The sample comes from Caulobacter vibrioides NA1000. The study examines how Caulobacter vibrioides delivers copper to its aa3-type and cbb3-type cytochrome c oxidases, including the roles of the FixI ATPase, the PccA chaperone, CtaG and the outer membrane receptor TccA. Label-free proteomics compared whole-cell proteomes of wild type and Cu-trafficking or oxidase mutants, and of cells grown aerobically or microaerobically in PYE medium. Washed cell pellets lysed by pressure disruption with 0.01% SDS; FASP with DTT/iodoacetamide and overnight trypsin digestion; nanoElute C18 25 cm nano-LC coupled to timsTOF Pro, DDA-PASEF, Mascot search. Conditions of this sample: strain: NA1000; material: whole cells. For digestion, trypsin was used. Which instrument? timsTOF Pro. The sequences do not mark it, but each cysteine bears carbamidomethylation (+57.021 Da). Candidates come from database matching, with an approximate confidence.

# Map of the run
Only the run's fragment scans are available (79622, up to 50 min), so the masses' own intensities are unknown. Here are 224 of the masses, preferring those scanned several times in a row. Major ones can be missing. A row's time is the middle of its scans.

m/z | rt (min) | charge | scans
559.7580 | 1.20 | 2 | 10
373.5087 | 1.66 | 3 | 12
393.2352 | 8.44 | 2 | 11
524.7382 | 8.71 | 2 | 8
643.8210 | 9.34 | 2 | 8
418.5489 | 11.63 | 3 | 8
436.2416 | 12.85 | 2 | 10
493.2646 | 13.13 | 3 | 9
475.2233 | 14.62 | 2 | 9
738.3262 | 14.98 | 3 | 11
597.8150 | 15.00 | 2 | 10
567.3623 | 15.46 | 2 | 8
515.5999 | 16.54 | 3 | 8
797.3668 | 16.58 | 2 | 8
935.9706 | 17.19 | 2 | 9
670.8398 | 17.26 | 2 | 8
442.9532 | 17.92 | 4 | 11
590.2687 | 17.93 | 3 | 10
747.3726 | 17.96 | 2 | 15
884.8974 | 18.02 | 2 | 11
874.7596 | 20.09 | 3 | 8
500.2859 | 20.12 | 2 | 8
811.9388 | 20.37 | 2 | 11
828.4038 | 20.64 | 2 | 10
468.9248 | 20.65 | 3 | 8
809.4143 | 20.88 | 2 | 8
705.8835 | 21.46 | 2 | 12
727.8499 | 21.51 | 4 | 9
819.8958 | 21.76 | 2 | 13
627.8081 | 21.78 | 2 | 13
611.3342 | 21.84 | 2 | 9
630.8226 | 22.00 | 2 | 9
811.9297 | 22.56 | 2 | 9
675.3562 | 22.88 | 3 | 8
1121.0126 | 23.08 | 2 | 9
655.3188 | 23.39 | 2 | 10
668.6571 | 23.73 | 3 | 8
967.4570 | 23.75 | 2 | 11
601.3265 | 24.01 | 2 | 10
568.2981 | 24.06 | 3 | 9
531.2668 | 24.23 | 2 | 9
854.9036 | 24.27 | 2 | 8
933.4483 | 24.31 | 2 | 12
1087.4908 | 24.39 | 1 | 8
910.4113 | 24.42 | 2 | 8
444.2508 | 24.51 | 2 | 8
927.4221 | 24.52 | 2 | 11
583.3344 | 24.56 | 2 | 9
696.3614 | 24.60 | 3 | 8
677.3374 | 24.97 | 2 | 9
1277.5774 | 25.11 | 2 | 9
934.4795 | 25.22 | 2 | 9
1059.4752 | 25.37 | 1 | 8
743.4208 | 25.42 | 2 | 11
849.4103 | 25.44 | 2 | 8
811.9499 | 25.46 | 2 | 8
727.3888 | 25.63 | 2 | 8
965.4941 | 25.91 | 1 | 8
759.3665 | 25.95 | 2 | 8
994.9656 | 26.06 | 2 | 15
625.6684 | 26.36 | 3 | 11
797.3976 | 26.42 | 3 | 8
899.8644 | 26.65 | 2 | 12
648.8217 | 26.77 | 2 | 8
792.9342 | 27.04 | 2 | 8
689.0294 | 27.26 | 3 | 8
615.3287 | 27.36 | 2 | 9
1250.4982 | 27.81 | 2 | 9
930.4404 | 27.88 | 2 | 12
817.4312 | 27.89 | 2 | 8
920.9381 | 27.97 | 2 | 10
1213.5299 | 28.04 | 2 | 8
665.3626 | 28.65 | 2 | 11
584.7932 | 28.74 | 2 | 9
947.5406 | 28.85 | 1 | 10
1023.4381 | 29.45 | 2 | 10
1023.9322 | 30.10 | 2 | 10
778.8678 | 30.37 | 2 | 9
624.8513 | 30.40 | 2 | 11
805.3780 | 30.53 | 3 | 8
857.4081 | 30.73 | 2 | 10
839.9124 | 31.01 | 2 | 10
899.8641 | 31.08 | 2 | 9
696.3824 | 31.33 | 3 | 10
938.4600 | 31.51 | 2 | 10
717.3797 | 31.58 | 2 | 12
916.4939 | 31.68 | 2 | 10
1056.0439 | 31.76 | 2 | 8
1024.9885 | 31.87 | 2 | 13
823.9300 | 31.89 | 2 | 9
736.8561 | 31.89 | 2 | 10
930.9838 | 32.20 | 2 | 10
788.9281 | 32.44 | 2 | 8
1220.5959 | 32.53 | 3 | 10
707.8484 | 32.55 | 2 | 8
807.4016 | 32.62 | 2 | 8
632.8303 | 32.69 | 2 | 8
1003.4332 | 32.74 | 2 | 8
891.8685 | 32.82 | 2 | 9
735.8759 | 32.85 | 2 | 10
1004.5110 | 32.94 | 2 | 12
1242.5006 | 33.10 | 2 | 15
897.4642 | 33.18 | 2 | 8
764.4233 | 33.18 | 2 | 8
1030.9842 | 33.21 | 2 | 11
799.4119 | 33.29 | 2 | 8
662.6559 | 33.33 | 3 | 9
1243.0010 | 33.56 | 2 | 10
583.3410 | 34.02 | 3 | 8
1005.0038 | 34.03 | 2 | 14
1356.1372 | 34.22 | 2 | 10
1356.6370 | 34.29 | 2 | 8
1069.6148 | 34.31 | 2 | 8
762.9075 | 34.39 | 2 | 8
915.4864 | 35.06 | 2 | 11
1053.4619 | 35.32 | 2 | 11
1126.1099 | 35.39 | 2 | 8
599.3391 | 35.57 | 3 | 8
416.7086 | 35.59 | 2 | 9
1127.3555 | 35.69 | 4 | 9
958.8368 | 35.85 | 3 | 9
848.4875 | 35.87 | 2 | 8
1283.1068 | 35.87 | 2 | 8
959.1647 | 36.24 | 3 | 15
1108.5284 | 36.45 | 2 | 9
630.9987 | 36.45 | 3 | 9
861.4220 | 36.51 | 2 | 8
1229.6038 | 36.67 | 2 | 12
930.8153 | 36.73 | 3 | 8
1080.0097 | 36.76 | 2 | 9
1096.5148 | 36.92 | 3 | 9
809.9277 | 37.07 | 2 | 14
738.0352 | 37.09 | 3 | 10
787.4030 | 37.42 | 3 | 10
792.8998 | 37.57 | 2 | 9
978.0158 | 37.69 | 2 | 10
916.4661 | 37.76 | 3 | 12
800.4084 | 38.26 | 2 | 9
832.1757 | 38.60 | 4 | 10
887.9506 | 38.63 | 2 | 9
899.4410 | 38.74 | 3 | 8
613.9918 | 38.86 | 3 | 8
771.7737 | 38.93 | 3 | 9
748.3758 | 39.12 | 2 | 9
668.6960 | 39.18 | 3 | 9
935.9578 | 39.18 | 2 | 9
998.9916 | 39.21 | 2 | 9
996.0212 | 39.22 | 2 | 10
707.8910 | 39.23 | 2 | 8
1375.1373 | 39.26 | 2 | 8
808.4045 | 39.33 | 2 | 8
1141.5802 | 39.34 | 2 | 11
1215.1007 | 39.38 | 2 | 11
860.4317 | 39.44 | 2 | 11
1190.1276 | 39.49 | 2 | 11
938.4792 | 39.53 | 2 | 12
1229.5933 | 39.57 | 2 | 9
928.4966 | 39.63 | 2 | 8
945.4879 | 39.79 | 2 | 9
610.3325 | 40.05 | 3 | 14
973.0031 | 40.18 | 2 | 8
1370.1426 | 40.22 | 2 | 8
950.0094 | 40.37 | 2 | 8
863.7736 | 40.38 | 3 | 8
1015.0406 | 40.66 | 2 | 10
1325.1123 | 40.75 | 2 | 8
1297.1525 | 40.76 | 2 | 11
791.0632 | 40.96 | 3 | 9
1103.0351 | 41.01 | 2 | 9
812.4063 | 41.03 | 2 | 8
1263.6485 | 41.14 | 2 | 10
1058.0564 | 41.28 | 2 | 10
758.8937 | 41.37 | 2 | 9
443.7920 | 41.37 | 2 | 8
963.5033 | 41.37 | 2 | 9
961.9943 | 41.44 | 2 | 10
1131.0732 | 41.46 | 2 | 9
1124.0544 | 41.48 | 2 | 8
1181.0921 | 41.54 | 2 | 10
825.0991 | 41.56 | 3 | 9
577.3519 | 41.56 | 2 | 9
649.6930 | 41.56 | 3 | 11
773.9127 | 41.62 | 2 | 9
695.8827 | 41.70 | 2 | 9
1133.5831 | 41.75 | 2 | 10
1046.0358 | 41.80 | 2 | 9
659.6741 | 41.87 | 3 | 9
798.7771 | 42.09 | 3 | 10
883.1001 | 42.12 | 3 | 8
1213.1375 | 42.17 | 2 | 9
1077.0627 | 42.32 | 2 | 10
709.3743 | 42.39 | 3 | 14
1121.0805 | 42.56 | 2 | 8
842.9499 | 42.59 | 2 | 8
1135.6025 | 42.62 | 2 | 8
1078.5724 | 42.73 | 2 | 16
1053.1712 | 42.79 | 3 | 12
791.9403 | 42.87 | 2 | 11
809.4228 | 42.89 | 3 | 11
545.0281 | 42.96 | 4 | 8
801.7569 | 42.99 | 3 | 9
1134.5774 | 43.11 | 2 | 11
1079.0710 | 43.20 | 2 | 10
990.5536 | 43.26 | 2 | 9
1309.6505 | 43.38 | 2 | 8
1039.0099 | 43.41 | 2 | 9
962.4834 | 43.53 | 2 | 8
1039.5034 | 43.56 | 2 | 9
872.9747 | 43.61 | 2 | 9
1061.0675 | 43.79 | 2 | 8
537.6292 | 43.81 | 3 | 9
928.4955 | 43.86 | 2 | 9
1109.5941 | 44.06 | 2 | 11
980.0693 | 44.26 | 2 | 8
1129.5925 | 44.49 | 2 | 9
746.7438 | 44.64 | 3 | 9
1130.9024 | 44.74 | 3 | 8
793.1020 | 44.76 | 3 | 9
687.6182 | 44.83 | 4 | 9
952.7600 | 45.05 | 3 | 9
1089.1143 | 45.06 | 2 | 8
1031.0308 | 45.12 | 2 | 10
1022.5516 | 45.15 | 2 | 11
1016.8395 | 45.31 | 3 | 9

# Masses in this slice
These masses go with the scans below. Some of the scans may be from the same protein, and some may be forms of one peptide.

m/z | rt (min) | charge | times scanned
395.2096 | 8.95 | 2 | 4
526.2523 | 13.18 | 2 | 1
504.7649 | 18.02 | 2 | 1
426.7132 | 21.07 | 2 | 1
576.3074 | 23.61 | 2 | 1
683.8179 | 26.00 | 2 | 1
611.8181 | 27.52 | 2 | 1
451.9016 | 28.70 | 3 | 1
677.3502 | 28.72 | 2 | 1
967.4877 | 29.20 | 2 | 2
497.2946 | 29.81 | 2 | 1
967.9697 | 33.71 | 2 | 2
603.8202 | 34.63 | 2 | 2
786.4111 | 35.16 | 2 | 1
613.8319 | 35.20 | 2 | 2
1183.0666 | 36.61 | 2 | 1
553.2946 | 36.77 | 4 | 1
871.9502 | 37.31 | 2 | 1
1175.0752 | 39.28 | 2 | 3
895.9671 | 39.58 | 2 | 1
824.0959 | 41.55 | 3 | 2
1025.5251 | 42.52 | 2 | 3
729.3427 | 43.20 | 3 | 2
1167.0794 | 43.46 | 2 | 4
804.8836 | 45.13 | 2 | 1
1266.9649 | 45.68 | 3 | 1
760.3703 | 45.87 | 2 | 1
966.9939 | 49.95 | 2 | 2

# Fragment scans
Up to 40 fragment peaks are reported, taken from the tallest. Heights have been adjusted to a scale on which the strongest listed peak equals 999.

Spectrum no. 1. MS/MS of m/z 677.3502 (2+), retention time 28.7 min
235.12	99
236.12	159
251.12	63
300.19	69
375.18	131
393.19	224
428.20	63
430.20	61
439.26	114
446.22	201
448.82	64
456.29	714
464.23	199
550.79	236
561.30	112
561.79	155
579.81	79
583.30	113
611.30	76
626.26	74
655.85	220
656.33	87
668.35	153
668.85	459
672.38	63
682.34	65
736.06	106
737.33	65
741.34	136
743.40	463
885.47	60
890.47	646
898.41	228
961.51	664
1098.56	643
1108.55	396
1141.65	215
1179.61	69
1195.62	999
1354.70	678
Matches:
  GTPHAFATDPLAR, probability 0.99
From: DUF924 domain-containing protein (CCNA_02206, A0A0H3CA39)
Fragment ions:
b4-18 375.18
b4 393.19
y4-17 439.26
b5-18 446.22
y4 456.29
b5 464.23
a6 583.30
b6 611.30
parent-18^2+ 668.35
parent-17^2+ 668.85
y6 672.38
b7 682.34
y7 743.40
y8 890.47
b9 898.41
y9 961.51
y10 1098.56
b11 1108.55
y11 1195.62

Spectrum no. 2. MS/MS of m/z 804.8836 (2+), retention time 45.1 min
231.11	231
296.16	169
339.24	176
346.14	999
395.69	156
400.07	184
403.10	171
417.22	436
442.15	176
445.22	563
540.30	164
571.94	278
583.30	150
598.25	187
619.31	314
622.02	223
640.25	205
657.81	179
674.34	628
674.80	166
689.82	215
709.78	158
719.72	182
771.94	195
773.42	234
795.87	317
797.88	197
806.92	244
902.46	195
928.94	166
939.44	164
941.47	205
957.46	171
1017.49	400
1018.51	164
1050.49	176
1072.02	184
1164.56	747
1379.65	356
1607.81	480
Matches:
  MVDVFDEVEEQLR, probability 0.99
From: Conserved hypothetical membrane protein (CCNA_01724, A0A0H3C8N5)
Fragment ions:
b2 231.11
b3 346.14
b4 445.22
y5 674.34
y11^2+ 689.82
y6 773.42
parent-18^2+ 795.87
y7 902.46
y8 1017.49
y9 1164.56

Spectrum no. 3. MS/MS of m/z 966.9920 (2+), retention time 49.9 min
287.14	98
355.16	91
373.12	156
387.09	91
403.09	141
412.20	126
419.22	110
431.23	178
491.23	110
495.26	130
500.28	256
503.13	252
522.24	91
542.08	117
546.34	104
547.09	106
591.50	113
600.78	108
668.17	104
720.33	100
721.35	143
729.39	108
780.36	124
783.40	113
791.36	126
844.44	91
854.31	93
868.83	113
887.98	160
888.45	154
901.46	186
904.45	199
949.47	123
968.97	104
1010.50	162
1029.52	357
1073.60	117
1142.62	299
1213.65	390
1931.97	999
Matches:
  ASQAYQAALQTAQTQGPAK, probability 0.90
From: Conserved hypothetical membrane protein (CCNA_01724, A0A0H3C8N5)
Fragment ions:
b3 287.14
y5 500.28
b7 720.33
y7 729.39
y8-17 783.40
b8 791.36
y9 901.46
b9 904.45
y10 1029.52
y11 1142.62
y12 1213.65

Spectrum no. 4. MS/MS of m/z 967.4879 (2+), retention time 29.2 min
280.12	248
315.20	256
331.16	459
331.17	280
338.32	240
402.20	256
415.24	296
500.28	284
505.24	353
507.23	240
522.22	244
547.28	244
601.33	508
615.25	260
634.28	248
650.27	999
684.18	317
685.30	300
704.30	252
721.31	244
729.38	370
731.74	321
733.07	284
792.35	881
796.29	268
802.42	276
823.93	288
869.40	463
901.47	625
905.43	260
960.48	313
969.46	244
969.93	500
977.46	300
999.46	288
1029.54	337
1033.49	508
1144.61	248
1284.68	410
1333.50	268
Against scan 3, the neutral mass is about 0.99 Da heavier. Recurring here: that scan's y5, y7, y9 and y10. Shifted by that mass: scan 3's b7 to 721.31, b8 to 792.35, b9 to 905.43.
Matches:
  ASQ(+0.98)AYQAALQTAQTQGPAK, probability 0.95
From: Conserved hypothetical membrane protein (CCNA_01724, A0A0H3C8N5)
Fragment ions:
y3 315.20
internal-TAQT 402.20
y5 500.28
b5 522.22
y6 601.33
b6 650.27
b7-17 704.30
b7 721.31
y7 729.38
b8 792.35
y16^2+ 823.93
y9 901.47
b9 905.43
y10 1029.54
b10 1033.49
y13 1284.68

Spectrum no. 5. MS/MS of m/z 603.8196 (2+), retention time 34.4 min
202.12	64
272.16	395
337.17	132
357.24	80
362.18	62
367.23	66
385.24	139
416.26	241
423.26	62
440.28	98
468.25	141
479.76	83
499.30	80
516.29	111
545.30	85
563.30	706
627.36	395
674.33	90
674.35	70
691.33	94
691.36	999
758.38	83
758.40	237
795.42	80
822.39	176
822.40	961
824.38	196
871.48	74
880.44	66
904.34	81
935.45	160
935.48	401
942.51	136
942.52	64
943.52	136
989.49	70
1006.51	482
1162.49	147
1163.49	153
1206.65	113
Matches:
  SLALMQM(+15.99)GAIR, probability 0.99
From: Conserved hypothetical membrane protein (CCNA_01724, A0A0H3C8N5)
Fragment ions:
b3 272.16
b4-18 367.23
b4 385.24
y4 416.26
y8^2+ 468.25
y5-64 499.30
b5 516.29
y5 563.30
y6-64 627.36
y6-17 674.33
y6 691.36
y7-64 758.40
y7 822.40
y8-64 871.48
y8 935.48
y9-64 942.52
y9-17 989.49
y9 1006.51

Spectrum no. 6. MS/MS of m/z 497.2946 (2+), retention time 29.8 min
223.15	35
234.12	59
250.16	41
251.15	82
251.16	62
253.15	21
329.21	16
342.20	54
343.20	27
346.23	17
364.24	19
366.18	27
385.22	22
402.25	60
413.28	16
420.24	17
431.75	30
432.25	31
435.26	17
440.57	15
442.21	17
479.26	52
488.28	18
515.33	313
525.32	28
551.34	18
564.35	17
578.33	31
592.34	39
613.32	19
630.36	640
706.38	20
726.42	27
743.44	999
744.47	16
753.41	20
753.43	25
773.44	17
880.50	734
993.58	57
Matches:
  IHLDLVQR, probability 0.99
From: D-xylonate dehydratase (xylD, Q9A9Z2)
Fragment ions:
a2 223.15
b2 251.15
internal-LDL 342.20
b3-18 346.23
b3 364.24
internal-HLD 366.18
y3-17 385.22
y3 402.25
b4 479.26
y4 515.33
a5 564.35
b5 592.34
y5 630.36
y6-17 726.42
y6 743.44
y7 880.50

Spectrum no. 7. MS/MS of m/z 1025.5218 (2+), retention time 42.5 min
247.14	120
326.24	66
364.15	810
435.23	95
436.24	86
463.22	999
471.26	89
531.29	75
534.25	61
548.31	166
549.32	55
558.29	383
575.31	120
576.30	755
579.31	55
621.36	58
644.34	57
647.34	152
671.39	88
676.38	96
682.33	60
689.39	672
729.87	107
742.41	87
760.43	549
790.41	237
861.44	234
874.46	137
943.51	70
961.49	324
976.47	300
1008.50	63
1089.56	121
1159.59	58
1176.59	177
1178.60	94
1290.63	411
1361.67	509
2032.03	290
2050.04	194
Matches:
  SEFVILANSLDANTSEAIR, probability 0.99
From: Conserved hypothetical membrane protein (CCNA_01724, A0A0H3C8N5)
Fragment ions:
internal-FV 247.14
b3 364.15
a4 435.23
b4 463.22
a5 548.31
b5-18 558.29
b5 576.30
b6 689.39
b7-18 742.41
b7 760.43
y7 790.41
y8 861.44
b8 874.46
y9 976.47
y10 1089.56
y11 1176.59
y12 1290.63
y13 1361.67
parent 2050.04

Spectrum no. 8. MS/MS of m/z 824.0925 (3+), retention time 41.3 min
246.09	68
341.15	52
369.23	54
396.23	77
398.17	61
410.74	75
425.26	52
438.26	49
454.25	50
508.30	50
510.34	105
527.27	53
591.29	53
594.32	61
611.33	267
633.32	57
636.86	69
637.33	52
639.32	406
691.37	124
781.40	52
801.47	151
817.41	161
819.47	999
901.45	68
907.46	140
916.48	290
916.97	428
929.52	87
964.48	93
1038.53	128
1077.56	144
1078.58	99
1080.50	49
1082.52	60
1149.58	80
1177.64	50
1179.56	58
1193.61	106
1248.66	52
Matches:
  GAGPIGWPGSAEVVNMQPPDHLLK, probability 0.90
From: D-xylonate dehydratase (xylD, Q9A9Z2)
Fragment ions:
b5 396.23
y4 510.34
a7 611.33
y11-18^2+ 637.33
b7 639.32
y22^3+ 781.40
y7-18 801.47
y7 819.47
y17-18^2+ 907.46
y17^2+ 916.48
y8-18 929.52
y9 1078.58
b12 1080.50
b13 1179.56

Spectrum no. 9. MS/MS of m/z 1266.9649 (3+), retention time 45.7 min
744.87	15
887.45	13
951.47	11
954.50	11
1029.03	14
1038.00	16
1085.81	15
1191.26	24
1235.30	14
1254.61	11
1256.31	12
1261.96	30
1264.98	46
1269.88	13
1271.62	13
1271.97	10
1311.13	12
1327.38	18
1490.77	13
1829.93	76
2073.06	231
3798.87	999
Matches: not identified

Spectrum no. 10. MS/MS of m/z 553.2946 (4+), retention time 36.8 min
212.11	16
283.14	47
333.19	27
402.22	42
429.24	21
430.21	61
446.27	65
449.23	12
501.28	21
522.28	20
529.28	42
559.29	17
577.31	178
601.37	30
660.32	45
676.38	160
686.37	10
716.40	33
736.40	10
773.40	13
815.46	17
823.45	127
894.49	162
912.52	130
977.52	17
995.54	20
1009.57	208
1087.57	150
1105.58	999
Matches: none found

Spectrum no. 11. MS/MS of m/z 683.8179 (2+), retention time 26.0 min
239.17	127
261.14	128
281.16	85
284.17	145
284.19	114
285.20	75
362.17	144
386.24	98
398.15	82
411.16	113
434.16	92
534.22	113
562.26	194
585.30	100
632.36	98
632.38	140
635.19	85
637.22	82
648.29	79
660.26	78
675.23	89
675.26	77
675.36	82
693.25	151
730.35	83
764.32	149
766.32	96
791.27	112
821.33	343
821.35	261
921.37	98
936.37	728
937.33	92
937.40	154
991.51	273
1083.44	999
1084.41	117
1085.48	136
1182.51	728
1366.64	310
Matches:
  AIVFDGSDDYHK, probability 0.99
From: D-xylonate dehydratase (xylD, Q9A9Z2)
Fragment ions:
y2 284.17
y4 562.26
b6-18 585.30
y11^2+ 648.29
y5-17 660.26
y6 764.32
y7 821.35
y8 936.37
b10 1083.44
y10 1182.51

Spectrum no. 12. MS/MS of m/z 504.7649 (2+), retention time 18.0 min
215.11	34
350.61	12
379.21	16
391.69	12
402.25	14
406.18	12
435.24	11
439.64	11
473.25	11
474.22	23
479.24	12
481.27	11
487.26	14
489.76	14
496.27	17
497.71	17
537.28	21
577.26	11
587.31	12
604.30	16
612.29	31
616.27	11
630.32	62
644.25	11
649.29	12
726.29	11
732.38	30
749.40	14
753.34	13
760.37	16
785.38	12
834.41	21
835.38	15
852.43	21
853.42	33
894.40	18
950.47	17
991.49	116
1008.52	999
Matches:
  RSVEASFGR, probability 0.90
From: Conserved hypothetical membrane protein (CCNA_00605, A0A0H3C669)
Fragment ions:
y2-17 215.11
y3 379.21
y5 537.28
b6 630.32
y6-17 649.29
b7-17 760.37
b8 834.41
y8-17 835.38
y8 852.43
parent 1008.52

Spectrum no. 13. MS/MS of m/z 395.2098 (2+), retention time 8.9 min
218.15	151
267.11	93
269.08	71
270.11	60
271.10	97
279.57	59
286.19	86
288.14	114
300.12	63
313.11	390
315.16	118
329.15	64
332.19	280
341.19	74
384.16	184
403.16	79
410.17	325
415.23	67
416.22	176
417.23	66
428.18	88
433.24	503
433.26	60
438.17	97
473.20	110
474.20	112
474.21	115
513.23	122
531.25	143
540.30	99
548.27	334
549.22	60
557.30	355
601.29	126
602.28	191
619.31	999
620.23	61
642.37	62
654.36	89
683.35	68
Matches:
  AVADTNAK, probability 0.99
From: Conserved hypothetical membrane protein (CCNA_01724, A0A0H3C8N5)
Fragment ions:
y2 218.15
y3 332.19
y4-18 415.23
y4-17 416.22
y4 433.24
y5-17 531.25
y5 548.27
y6-18 601.29
y6-17 602.28
y6 619.31

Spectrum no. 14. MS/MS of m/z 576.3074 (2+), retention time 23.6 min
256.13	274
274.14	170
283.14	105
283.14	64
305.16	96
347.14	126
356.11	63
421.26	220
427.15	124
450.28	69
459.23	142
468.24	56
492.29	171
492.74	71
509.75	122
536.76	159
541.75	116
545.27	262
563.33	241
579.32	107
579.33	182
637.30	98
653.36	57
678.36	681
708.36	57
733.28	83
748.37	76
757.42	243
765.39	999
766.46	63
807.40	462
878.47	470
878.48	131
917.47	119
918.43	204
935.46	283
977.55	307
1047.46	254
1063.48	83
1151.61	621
Matches:
  SSVIGEEFRK, probability 0.99
From: D-xylonate dehydratase (xylD, Q9A9Z2)
Fragment ions:
b3-18 256.13
b3 274.14
y3 450.28
y4 579.33
y5 708.36
y6-17 748.37
y6 765.39
y7 878.47
y8 977.55
parent 1151.61
Probable co-eluting peptide: AM(+15.99)QEDAAVFR (2+, m/z 577.27): y3 421.26, y4 492.29, y5 563.33, y6 678.36, y7 807.40, y8 935.46

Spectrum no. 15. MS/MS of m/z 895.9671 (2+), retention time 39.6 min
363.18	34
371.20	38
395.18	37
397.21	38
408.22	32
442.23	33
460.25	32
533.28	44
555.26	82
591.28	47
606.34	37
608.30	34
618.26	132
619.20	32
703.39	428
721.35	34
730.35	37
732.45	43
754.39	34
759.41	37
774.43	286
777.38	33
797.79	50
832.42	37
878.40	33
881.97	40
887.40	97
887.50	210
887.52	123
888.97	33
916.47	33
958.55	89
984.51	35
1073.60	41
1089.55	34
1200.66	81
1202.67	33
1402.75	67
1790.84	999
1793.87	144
Matches:
  SSLTAMQNALAPQGFVR, probability 0.99
From: LytT-family transcriptional regulator (CCNA_01682, A0A0H3C8N8)
Fragment ions:
b4-18 371.20
b5-18 442.23
b5 460.25
b6 591.28
y5 606.34
y6 703.39
y7 774.43
b9-17 887.40
y8 887.50
y9 958.55
y11 1200.66
y13 1402.75

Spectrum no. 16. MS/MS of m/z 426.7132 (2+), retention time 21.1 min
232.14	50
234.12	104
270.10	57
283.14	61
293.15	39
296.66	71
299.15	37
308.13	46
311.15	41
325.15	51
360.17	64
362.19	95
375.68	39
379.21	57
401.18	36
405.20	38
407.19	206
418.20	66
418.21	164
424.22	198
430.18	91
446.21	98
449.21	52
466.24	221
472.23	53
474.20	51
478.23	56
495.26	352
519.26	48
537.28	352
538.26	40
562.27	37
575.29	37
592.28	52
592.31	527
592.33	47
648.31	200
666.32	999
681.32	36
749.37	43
Matches:
  SVEASFGR, probability 0.99
From: Conserved hypothetical membrane protein (CCNA_00605, A0A0H3C669)
Fragment ions:
y2 232.14
y6-17^2+ 325.15
y3-17 362.19
y3 379.21
y4 466.24
y5-18 519.26
y5 537.28
y6-18 648.31
y6 666.32

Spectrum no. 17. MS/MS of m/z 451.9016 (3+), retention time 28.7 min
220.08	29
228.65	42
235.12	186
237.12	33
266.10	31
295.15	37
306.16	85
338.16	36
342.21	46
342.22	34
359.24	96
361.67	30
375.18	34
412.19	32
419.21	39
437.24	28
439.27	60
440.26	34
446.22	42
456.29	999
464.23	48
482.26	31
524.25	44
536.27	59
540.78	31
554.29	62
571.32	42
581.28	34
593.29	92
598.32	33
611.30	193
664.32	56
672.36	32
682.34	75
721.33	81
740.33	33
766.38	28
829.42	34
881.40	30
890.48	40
Same neutral mass as scan 1, at another charge and at about the same time. The peaks in common include scan 1's b5, b6, b7, y4, y6 and y8.
Matches:
  GTPHAFATDPLAR, probability 0.99
From: DUF924 domain-containing protein (CCNA_02206, A0A0H3CA39)
Fragment ions:
y4^2+ 228.65
b6^2+ 306.16
y3-17 342.21
y3 359.24
b4-18 375.18
y8-17^2+ 437.24
y4-17 439.27
parent-17^3+ 446.22
y4 456.29
b5 464.23
y10-18^2+ 540.78
y5-17 554.29
y5 571.32
b12-18^2+ 581.28
b6-18 593.29
y11^2+ 598.32
b6 611.30
b7-18 664.32
y6 672.36
b7 682.34
y8 890.48

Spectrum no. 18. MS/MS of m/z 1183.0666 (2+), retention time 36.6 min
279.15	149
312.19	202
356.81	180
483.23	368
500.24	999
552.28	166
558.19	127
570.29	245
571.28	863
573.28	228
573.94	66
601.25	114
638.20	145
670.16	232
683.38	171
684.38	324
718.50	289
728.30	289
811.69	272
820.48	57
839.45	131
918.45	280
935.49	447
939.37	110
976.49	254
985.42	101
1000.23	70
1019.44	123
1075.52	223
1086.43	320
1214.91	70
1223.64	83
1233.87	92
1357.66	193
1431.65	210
Matches:
  AAATLPSAPPMM(+15.99)QM(+15.99)PPAVAPNAAQ, probability 0.20
  AAATLPSAPPM(+15.99)M(+15.99)QMPPAVAPNAAQ, probability 0.20
  AAATLPSAPPM(+15.99)MQM(+15.99)PPAVAPNAAQ, probability 0.20
Too few site-determining ions to place the modification firmly.
From: Conserved hypothetical membrane protein (CCNA_01724, A0A0H3C8N5), if the peptide is right
Fragment ions (top candidate):
internal-TLP 312.19
y5 500.24
y6 571.28
internal-PPMM(+15.99)Q 601.25
b8 683.38
y10-17 918.45
y10 935.49

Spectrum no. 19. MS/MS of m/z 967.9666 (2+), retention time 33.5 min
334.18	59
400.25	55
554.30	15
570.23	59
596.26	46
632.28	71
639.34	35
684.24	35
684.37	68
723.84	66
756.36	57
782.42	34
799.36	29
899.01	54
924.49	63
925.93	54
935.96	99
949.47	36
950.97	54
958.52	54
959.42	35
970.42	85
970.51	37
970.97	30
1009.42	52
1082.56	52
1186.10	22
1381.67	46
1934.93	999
Matches:
  SAFALM(+15.99)DTASYKDIETR, probability 0.60
From: Conserved hypothetical membrane protein (CCNA_01724, A0A0H3C8N5), if the peptide is right
Fragment ions:
y7 924.49
parent-64^2+ 935.96
y9 1082.56
parent 1934.93

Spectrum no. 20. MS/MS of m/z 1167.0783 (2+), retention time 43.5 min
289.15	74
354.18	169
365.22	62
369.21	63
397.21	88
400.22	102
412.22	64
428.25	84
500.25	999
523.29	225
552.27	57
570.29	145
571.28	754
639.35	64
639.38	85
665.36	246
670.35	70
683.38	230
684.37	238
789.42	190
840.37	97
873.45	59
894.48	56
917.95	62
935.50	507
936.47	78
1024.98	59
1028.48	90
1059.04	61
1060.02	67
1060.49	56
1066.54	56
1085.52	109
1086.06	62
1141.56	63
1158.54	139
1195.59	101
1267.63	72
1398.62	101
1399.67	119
Matches:
  AAATLPSAPPMMQMPPAVAPNAAQ, probability 0.90
From: Conserved hypothetical membrane protein (CCNA_01724, A0A0H3C8N5)
Fragment ions:
y3 289.15
internal-APNA 354.18
internal-PPAV 365.22
b5 428.25
y5 500.25
y6 571.28
b8-18 665.36
y7 670.35
b8 683.38
y10 935.50
y11 1066.54
b13 1267.63

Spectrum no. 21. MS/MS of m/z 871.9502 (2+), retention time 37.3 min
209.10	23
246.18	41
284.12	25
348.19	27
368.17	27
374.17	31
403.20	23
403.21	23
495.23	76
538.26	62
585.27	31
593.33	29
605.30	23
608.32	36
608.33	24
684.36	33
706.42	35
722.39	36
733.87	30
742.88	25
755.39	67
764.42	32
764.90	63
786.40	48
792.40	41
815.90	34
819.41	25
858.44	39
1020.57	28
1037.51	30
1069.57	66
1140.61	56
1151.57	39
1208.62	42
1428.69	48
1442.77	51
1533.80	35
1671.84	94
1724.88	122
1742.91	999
Matches:
  AHASQLDTGGVLEFAVK, probability 0.90
From: D-xylonate dehydratase (xylD, Q9A9Z2)
Fragment ions:
b2 209.10
y2 246.18
b5 495.23
y5 593.33
b6 608.32
y6 706.42
y10 1020.57
b11 1037.51
y16 1671.84
parent 1742.91

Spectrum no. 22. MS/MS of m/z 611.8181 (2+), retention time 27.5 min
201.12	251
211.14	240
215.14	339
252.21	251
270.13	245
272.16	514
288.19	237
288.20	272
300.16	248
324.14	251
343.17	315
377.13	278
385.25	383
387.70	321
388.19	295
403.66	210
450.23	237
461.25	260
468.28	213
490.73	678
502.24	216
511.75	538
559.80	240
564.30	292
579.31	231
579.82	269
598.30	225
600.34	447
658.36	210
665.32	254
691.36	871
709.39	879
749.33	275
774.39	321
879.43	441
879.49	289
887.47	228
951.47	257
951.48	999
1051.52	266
Relative to scan 5, the neutral mass is about 16.00 Da heavier. The peaks in common include scan 5's b3, b4 and y6. Shifted by that mass: scan 5's y8 to 951.47.
Matches:
  SLALM(+15.99)QM(+15.99)GAIR, probability 0.99
From: Conserved hypothetical membrane protein (CCNA_01724, A0A0H3C8N5)
Fragment ions:
b2 201.12
b3 272.16
y2 288.20
b4 385.25
b5-64 468.28
y10-17^2+ 559.80
parent-64^2+ 579.82
y6 691.36
y7-64 774.39
y8-64 887.47
y8 951.47

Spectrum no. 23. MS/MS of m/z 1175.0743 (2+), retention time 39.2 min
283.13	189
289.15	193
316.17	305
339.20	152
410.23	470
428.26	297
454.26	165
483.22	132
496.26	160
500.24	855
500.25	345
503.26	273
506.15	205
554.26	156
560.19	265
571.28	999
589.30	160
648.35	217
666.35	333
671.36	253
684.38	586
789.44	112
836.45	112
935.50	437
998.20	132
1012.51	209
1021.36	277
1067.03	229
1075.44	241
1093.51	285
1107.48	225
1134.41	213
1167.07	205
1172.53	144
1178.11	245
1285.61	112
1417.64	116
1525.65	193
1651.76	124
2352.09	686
Matches:
  AAATLPSAPPMM(+15.99)QMPPAVAPNAAQ, probability 0.20
  AAATLPSAPPMMQM(+15.99)PPAVAPNAAQ, probability 0.20
  AAATLPSAPPM(+15.99)MQMPPAVAPNAAQ, probability 0.15
Too few site-determining ions to place the modification firmly.
From: Conserved hypothetical membrane protein (CCNA_01724, A0A0H3C8N5), if the peptide is right
Fragment ions (top candidate):
y3 289.15
b5-18 410.23
b5 428.26
y5-17 483.22
y5 500.24
y6-17 554.26
y6 571.28
y10 935.50

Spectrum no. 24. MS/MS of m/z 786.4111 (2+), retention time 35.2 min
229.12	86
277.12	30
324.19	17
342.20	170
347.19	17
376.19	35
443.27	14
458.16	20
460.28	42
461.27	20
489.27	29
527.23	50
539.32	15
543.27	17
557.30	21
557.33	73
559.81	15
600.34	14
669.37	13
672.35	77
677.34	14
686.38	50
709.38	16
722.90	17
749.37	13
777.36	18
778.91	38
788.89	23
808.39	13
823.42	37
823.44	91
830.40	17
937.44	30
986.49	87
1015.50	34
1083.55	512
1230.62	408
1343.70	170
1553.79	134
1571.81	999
Matches:
  EVIFPYHEPLAEK, probability 0.99
From: D-xylonate dehydratase (xylD, Q9A9Z2)
Fragment ions:
b2 229.12
b3-18 324.19
b3 342.20
y3 347.19
y4 460.28
a4 461.27
b4 489.27
internal-PYHE 527.23
y5-18 539.32
y5 557.33
y11^2+ 672.35
y6 686.38
y7 823.42
y8 986.49
b8 1015.50
y9 1083.55
y10 1230.62
y11 1343.70
parent 1571.81

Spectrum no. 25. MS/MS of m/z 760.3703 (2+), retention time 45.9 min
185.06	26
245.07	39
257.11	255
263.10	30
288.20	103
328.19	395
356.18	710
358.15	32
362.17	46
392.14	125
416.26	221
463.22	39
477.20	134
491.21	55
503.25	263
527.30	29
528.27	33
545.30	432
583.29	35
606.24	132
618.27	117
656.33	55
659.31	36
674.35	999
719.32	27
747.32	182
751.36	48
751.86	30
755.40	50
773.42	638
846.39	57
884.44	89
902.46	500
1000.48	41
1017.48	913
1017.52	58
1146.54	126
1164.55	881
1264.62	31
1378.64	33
Compared with scan 2, the neutral mass is about 89.03 Da lighter. Shared peaks include scan 2's y5, y6, y7, y8 and y9. Moved by the same mass: scan 2's b3 to 257.11 (b2 here), b4 to 356.18 (b3 here).
Matches:
  (+42.01)-VDVFDEVEEQLR, probability 0.99
From: Conserved hypothetical membrane protein (CCNA_01724, A0A0H3C8N5)
Fragment ions:
internal-DE 245.07
b2 257.11
internal-FD 263.10
y2 288.20
a3 328.19
b3 356.18
internal-DVF 362.17
internal-FDE 392.14
y3 416.26
internal-DVFD 477.20
internal-VFDE 491.21
b4 503.25
y4-18 527.30
y4-17 528.27
y4 545.30
b5 618.27
y5-18 656.33
y5 674.35
a6 719.32
b6 747.32
parent-18^2+ 751.36
parent-17^2+ 751.86
y6-18 755.40
y6 773.42
b7 846.39
y7-18 884.44
y7 902.46
y8 1017.48
y9-18 1146.54
y9 1164.55
y11 1378.64

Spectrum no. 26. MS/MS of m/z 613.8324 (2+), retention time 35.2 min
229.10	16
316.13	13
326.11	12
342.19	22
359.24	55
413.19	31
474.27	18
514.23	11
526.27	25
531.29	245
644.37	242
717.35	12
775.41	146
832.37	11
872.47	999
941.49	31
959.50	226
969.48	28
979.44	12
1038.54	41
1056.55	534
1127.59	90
Matches:
  VAPSPMIGDLAR, probability 0.99
From: Conserved hypothetical membrane protein (CCNA_01724, A0A0H3C8N5)
Fragment ions:
internal-PM 229.10
internal-SPM 316.13
internal-PMI 342.19
y3 359.24
internal-PSPM 413.19
y4 474.27
internal-PMIGD 514.23
internal-PSPMI 526.27
y5 531.29
y6 644.37
y7 775.41
y8 872.47
y9-18 941.49
y9 959.50
y10-18 1038.54
y10 1056.55
y11 1127.59

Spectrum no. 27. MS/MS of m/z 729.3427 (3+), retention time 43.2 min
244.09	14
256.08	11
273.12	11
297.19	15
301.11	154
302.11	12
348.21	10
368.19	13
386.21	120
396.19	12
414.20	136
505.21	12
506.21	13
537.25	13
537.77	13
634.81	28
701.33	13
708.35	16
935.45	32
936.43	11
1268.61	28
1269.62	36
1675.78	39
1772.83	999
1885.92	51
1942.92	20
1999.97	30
Matches:
  DAGGIPMEFPVHPIFENCR, probability 0.90
From: D-xylonate dehydratase (xylD, Q9A9Z2)
Fragment ions:
b3 244.09
b4 301.11
internal-HPI 348.21
a5 386.21
b5-18 396.19
b5 414.20
internal-PMEF 505.21
y10^2+ 634.81
y11^2+ 708.35
y7 935.45
y10 1268.61
y10 M+1 1269.62
y13 1675.78
y14 1772.83
y15 1885.92
y16 1942.92
y17 1999.97

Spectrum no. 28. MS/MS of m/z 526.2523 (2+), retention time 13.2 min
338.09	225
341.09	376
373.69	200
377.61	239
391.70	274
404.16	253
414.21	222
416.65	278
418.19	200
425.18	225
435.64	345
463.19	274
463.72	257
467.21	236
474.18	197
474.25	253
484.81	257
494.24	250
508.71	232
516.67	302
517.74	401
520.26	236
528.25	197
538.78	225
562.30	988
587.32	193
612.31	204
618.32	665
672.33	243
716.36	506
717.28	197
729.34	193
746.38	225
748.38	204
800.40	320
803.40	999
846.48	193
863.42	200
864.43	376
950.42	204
Matches:
  TM(+15.99)SENLQGR, probability 0.90
From: D-xylonate dehydratase (xylD, Q9A9Z2)
Fragment ions:
y8-17^2+ 467.21
parent-64^2+ 494.24
parent-17^2+ 517.74
y5 587.32
y6 716.36
y7 803.40
y8 950.42

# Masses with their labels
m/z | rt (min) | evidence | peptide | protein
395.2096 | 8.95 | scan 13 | AVADTNAK | Conserved hypothetical membrane protein (A0A0H3C8N5)
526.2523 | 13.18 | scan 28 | TM(+15.99)SENLQGR | xylD
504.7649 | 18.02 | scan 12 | RSVEASFGR | Conserved hypothetical membrane protein (A0A0H3C669)
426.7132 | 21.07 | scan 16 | SVEASFGR | Conserved hypothetical membrane protein (A0A0H3C669)
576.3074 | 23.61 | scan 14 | SSVIGEEFRK | xylD
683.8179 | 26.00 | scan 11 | AIVFDGSDDYHK | xylD
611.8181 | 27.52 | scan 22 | SLALM(+15.99)QM(+15.99)GAIR | Conserved hypothetical membrane protein (A0A0H3C8N5)
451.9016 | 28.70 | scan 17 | GTPHAFATDPLAR | DUF924 domain-containing protein (A0A0H3CA39)
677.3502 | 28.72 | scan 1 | GTPHAFATDPLAR | DUF924 domain-containing protein (A0A0H3CA39)
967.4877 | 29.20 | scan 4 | ASQ(+0.98)AYQAALQTAQTQGPAK | Conserved hypothetical membrane protein (A0A0H3C8N5)
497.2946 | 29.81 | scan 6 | IHLDLVQR | xylD
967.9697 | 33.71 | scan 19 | SAFALM(+15.99)DTASYKDIETR (uncertain) | Conserved hypothetical membrane protein (A0A0H3C8N5), if the peptide is right
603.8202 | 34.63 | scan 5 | SLALMQM(+15.99)GAIR | Conserved hypothetical membrane protein (A0A0H3C8N5)
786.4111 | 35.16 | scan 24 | EVIFPYHEPLAEK | xylD
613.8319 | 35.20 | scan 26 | VAPSPMIGDLAR | Conserved hypothetical membrane protein (A0A0H3C8N5)
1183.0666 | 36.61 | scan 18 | AAATLPSAPPMM(+15.99)QM(+15.99)PPAVAPNAAQ (only a guess) | Conserved hypothetical membrane protein (A0A0H3C8N5), if the peptide is right
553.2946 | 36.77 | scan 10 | unassigned | -
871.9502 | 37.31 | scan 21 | AHASQLDTGGVLEFAVK | xylD
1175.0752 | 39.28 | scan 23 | AAATLPSAPPMM(+15.99)QMPPAVAPNAAQ (only a guess) | Conserved hypothetical membrane protein (A0A0H3C8N5), if the peptide is right
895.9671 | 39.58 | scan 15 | SSLTAMQNALAPQGFVR | LytT-family transcriptional regulator (A0A0H3C8N8)
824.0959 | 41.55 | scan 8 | GAGPIGWPGSAEVVNMQPPDHLLK | xylD
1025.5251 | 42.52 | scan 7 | SEFVILANSLDANTSEAIR | Conserved hypothetical membrane protein (A0A0H3C8N5)
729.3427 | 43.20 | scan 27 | DAGGIPMEFPVHPIFENCR | xylD
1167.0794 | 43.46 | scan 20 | AAATLPSAPPMMQMPPAVAPNAAQ | Conserved hypothetical membrane protein (A0A0H3C8N5)
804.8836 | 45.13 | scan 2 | MVDVFDEVEEQLR | Conserved hypothetical membrane protein (A0A0H3C8N5)
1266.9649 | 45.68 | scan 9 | unassigned | -
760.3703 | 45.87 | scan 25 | (+42.01)-VDVFDEVEEQLR | Conserved hypothetical membrane protein (A0A0H3C8N5)
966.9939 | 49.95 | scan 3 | ASQAYQAALQTAQTQGPAK | Conserved hypothetical membrane protein (A0A0H3C8N5)

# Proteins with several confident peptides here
- Scans 2, 3, 4, 5, 7, 13, 20, 22, 25 and 26: 8 peptides of Conserved hypothetical membrane protein (CCNA_01724, A0A0H3C8N5). These scans cover residues 1-13, 56-74, 81-88, 92-102, 121-132, 185-203 and 227-250 of its 250 residues. Scans 18, 19 and 23 may belong here too.
- Scans 6, 8, 11, 14, 21, 24, 27 and 28: 8 peptides of D-xylonate dehydratase (xylD, Q9A9Z2). These scans cover residues 67-74, 81-99, 357-365, 371-383, 401-410, 426-437, 456-479 and 566-582 of its 595 residues.
- Scans 12 and 16: 2 peptides of Conserved hypothetical membrane protein (CCNA_00605, A0A0H3C669). These scans cover residues 151-159 of its 262 residues.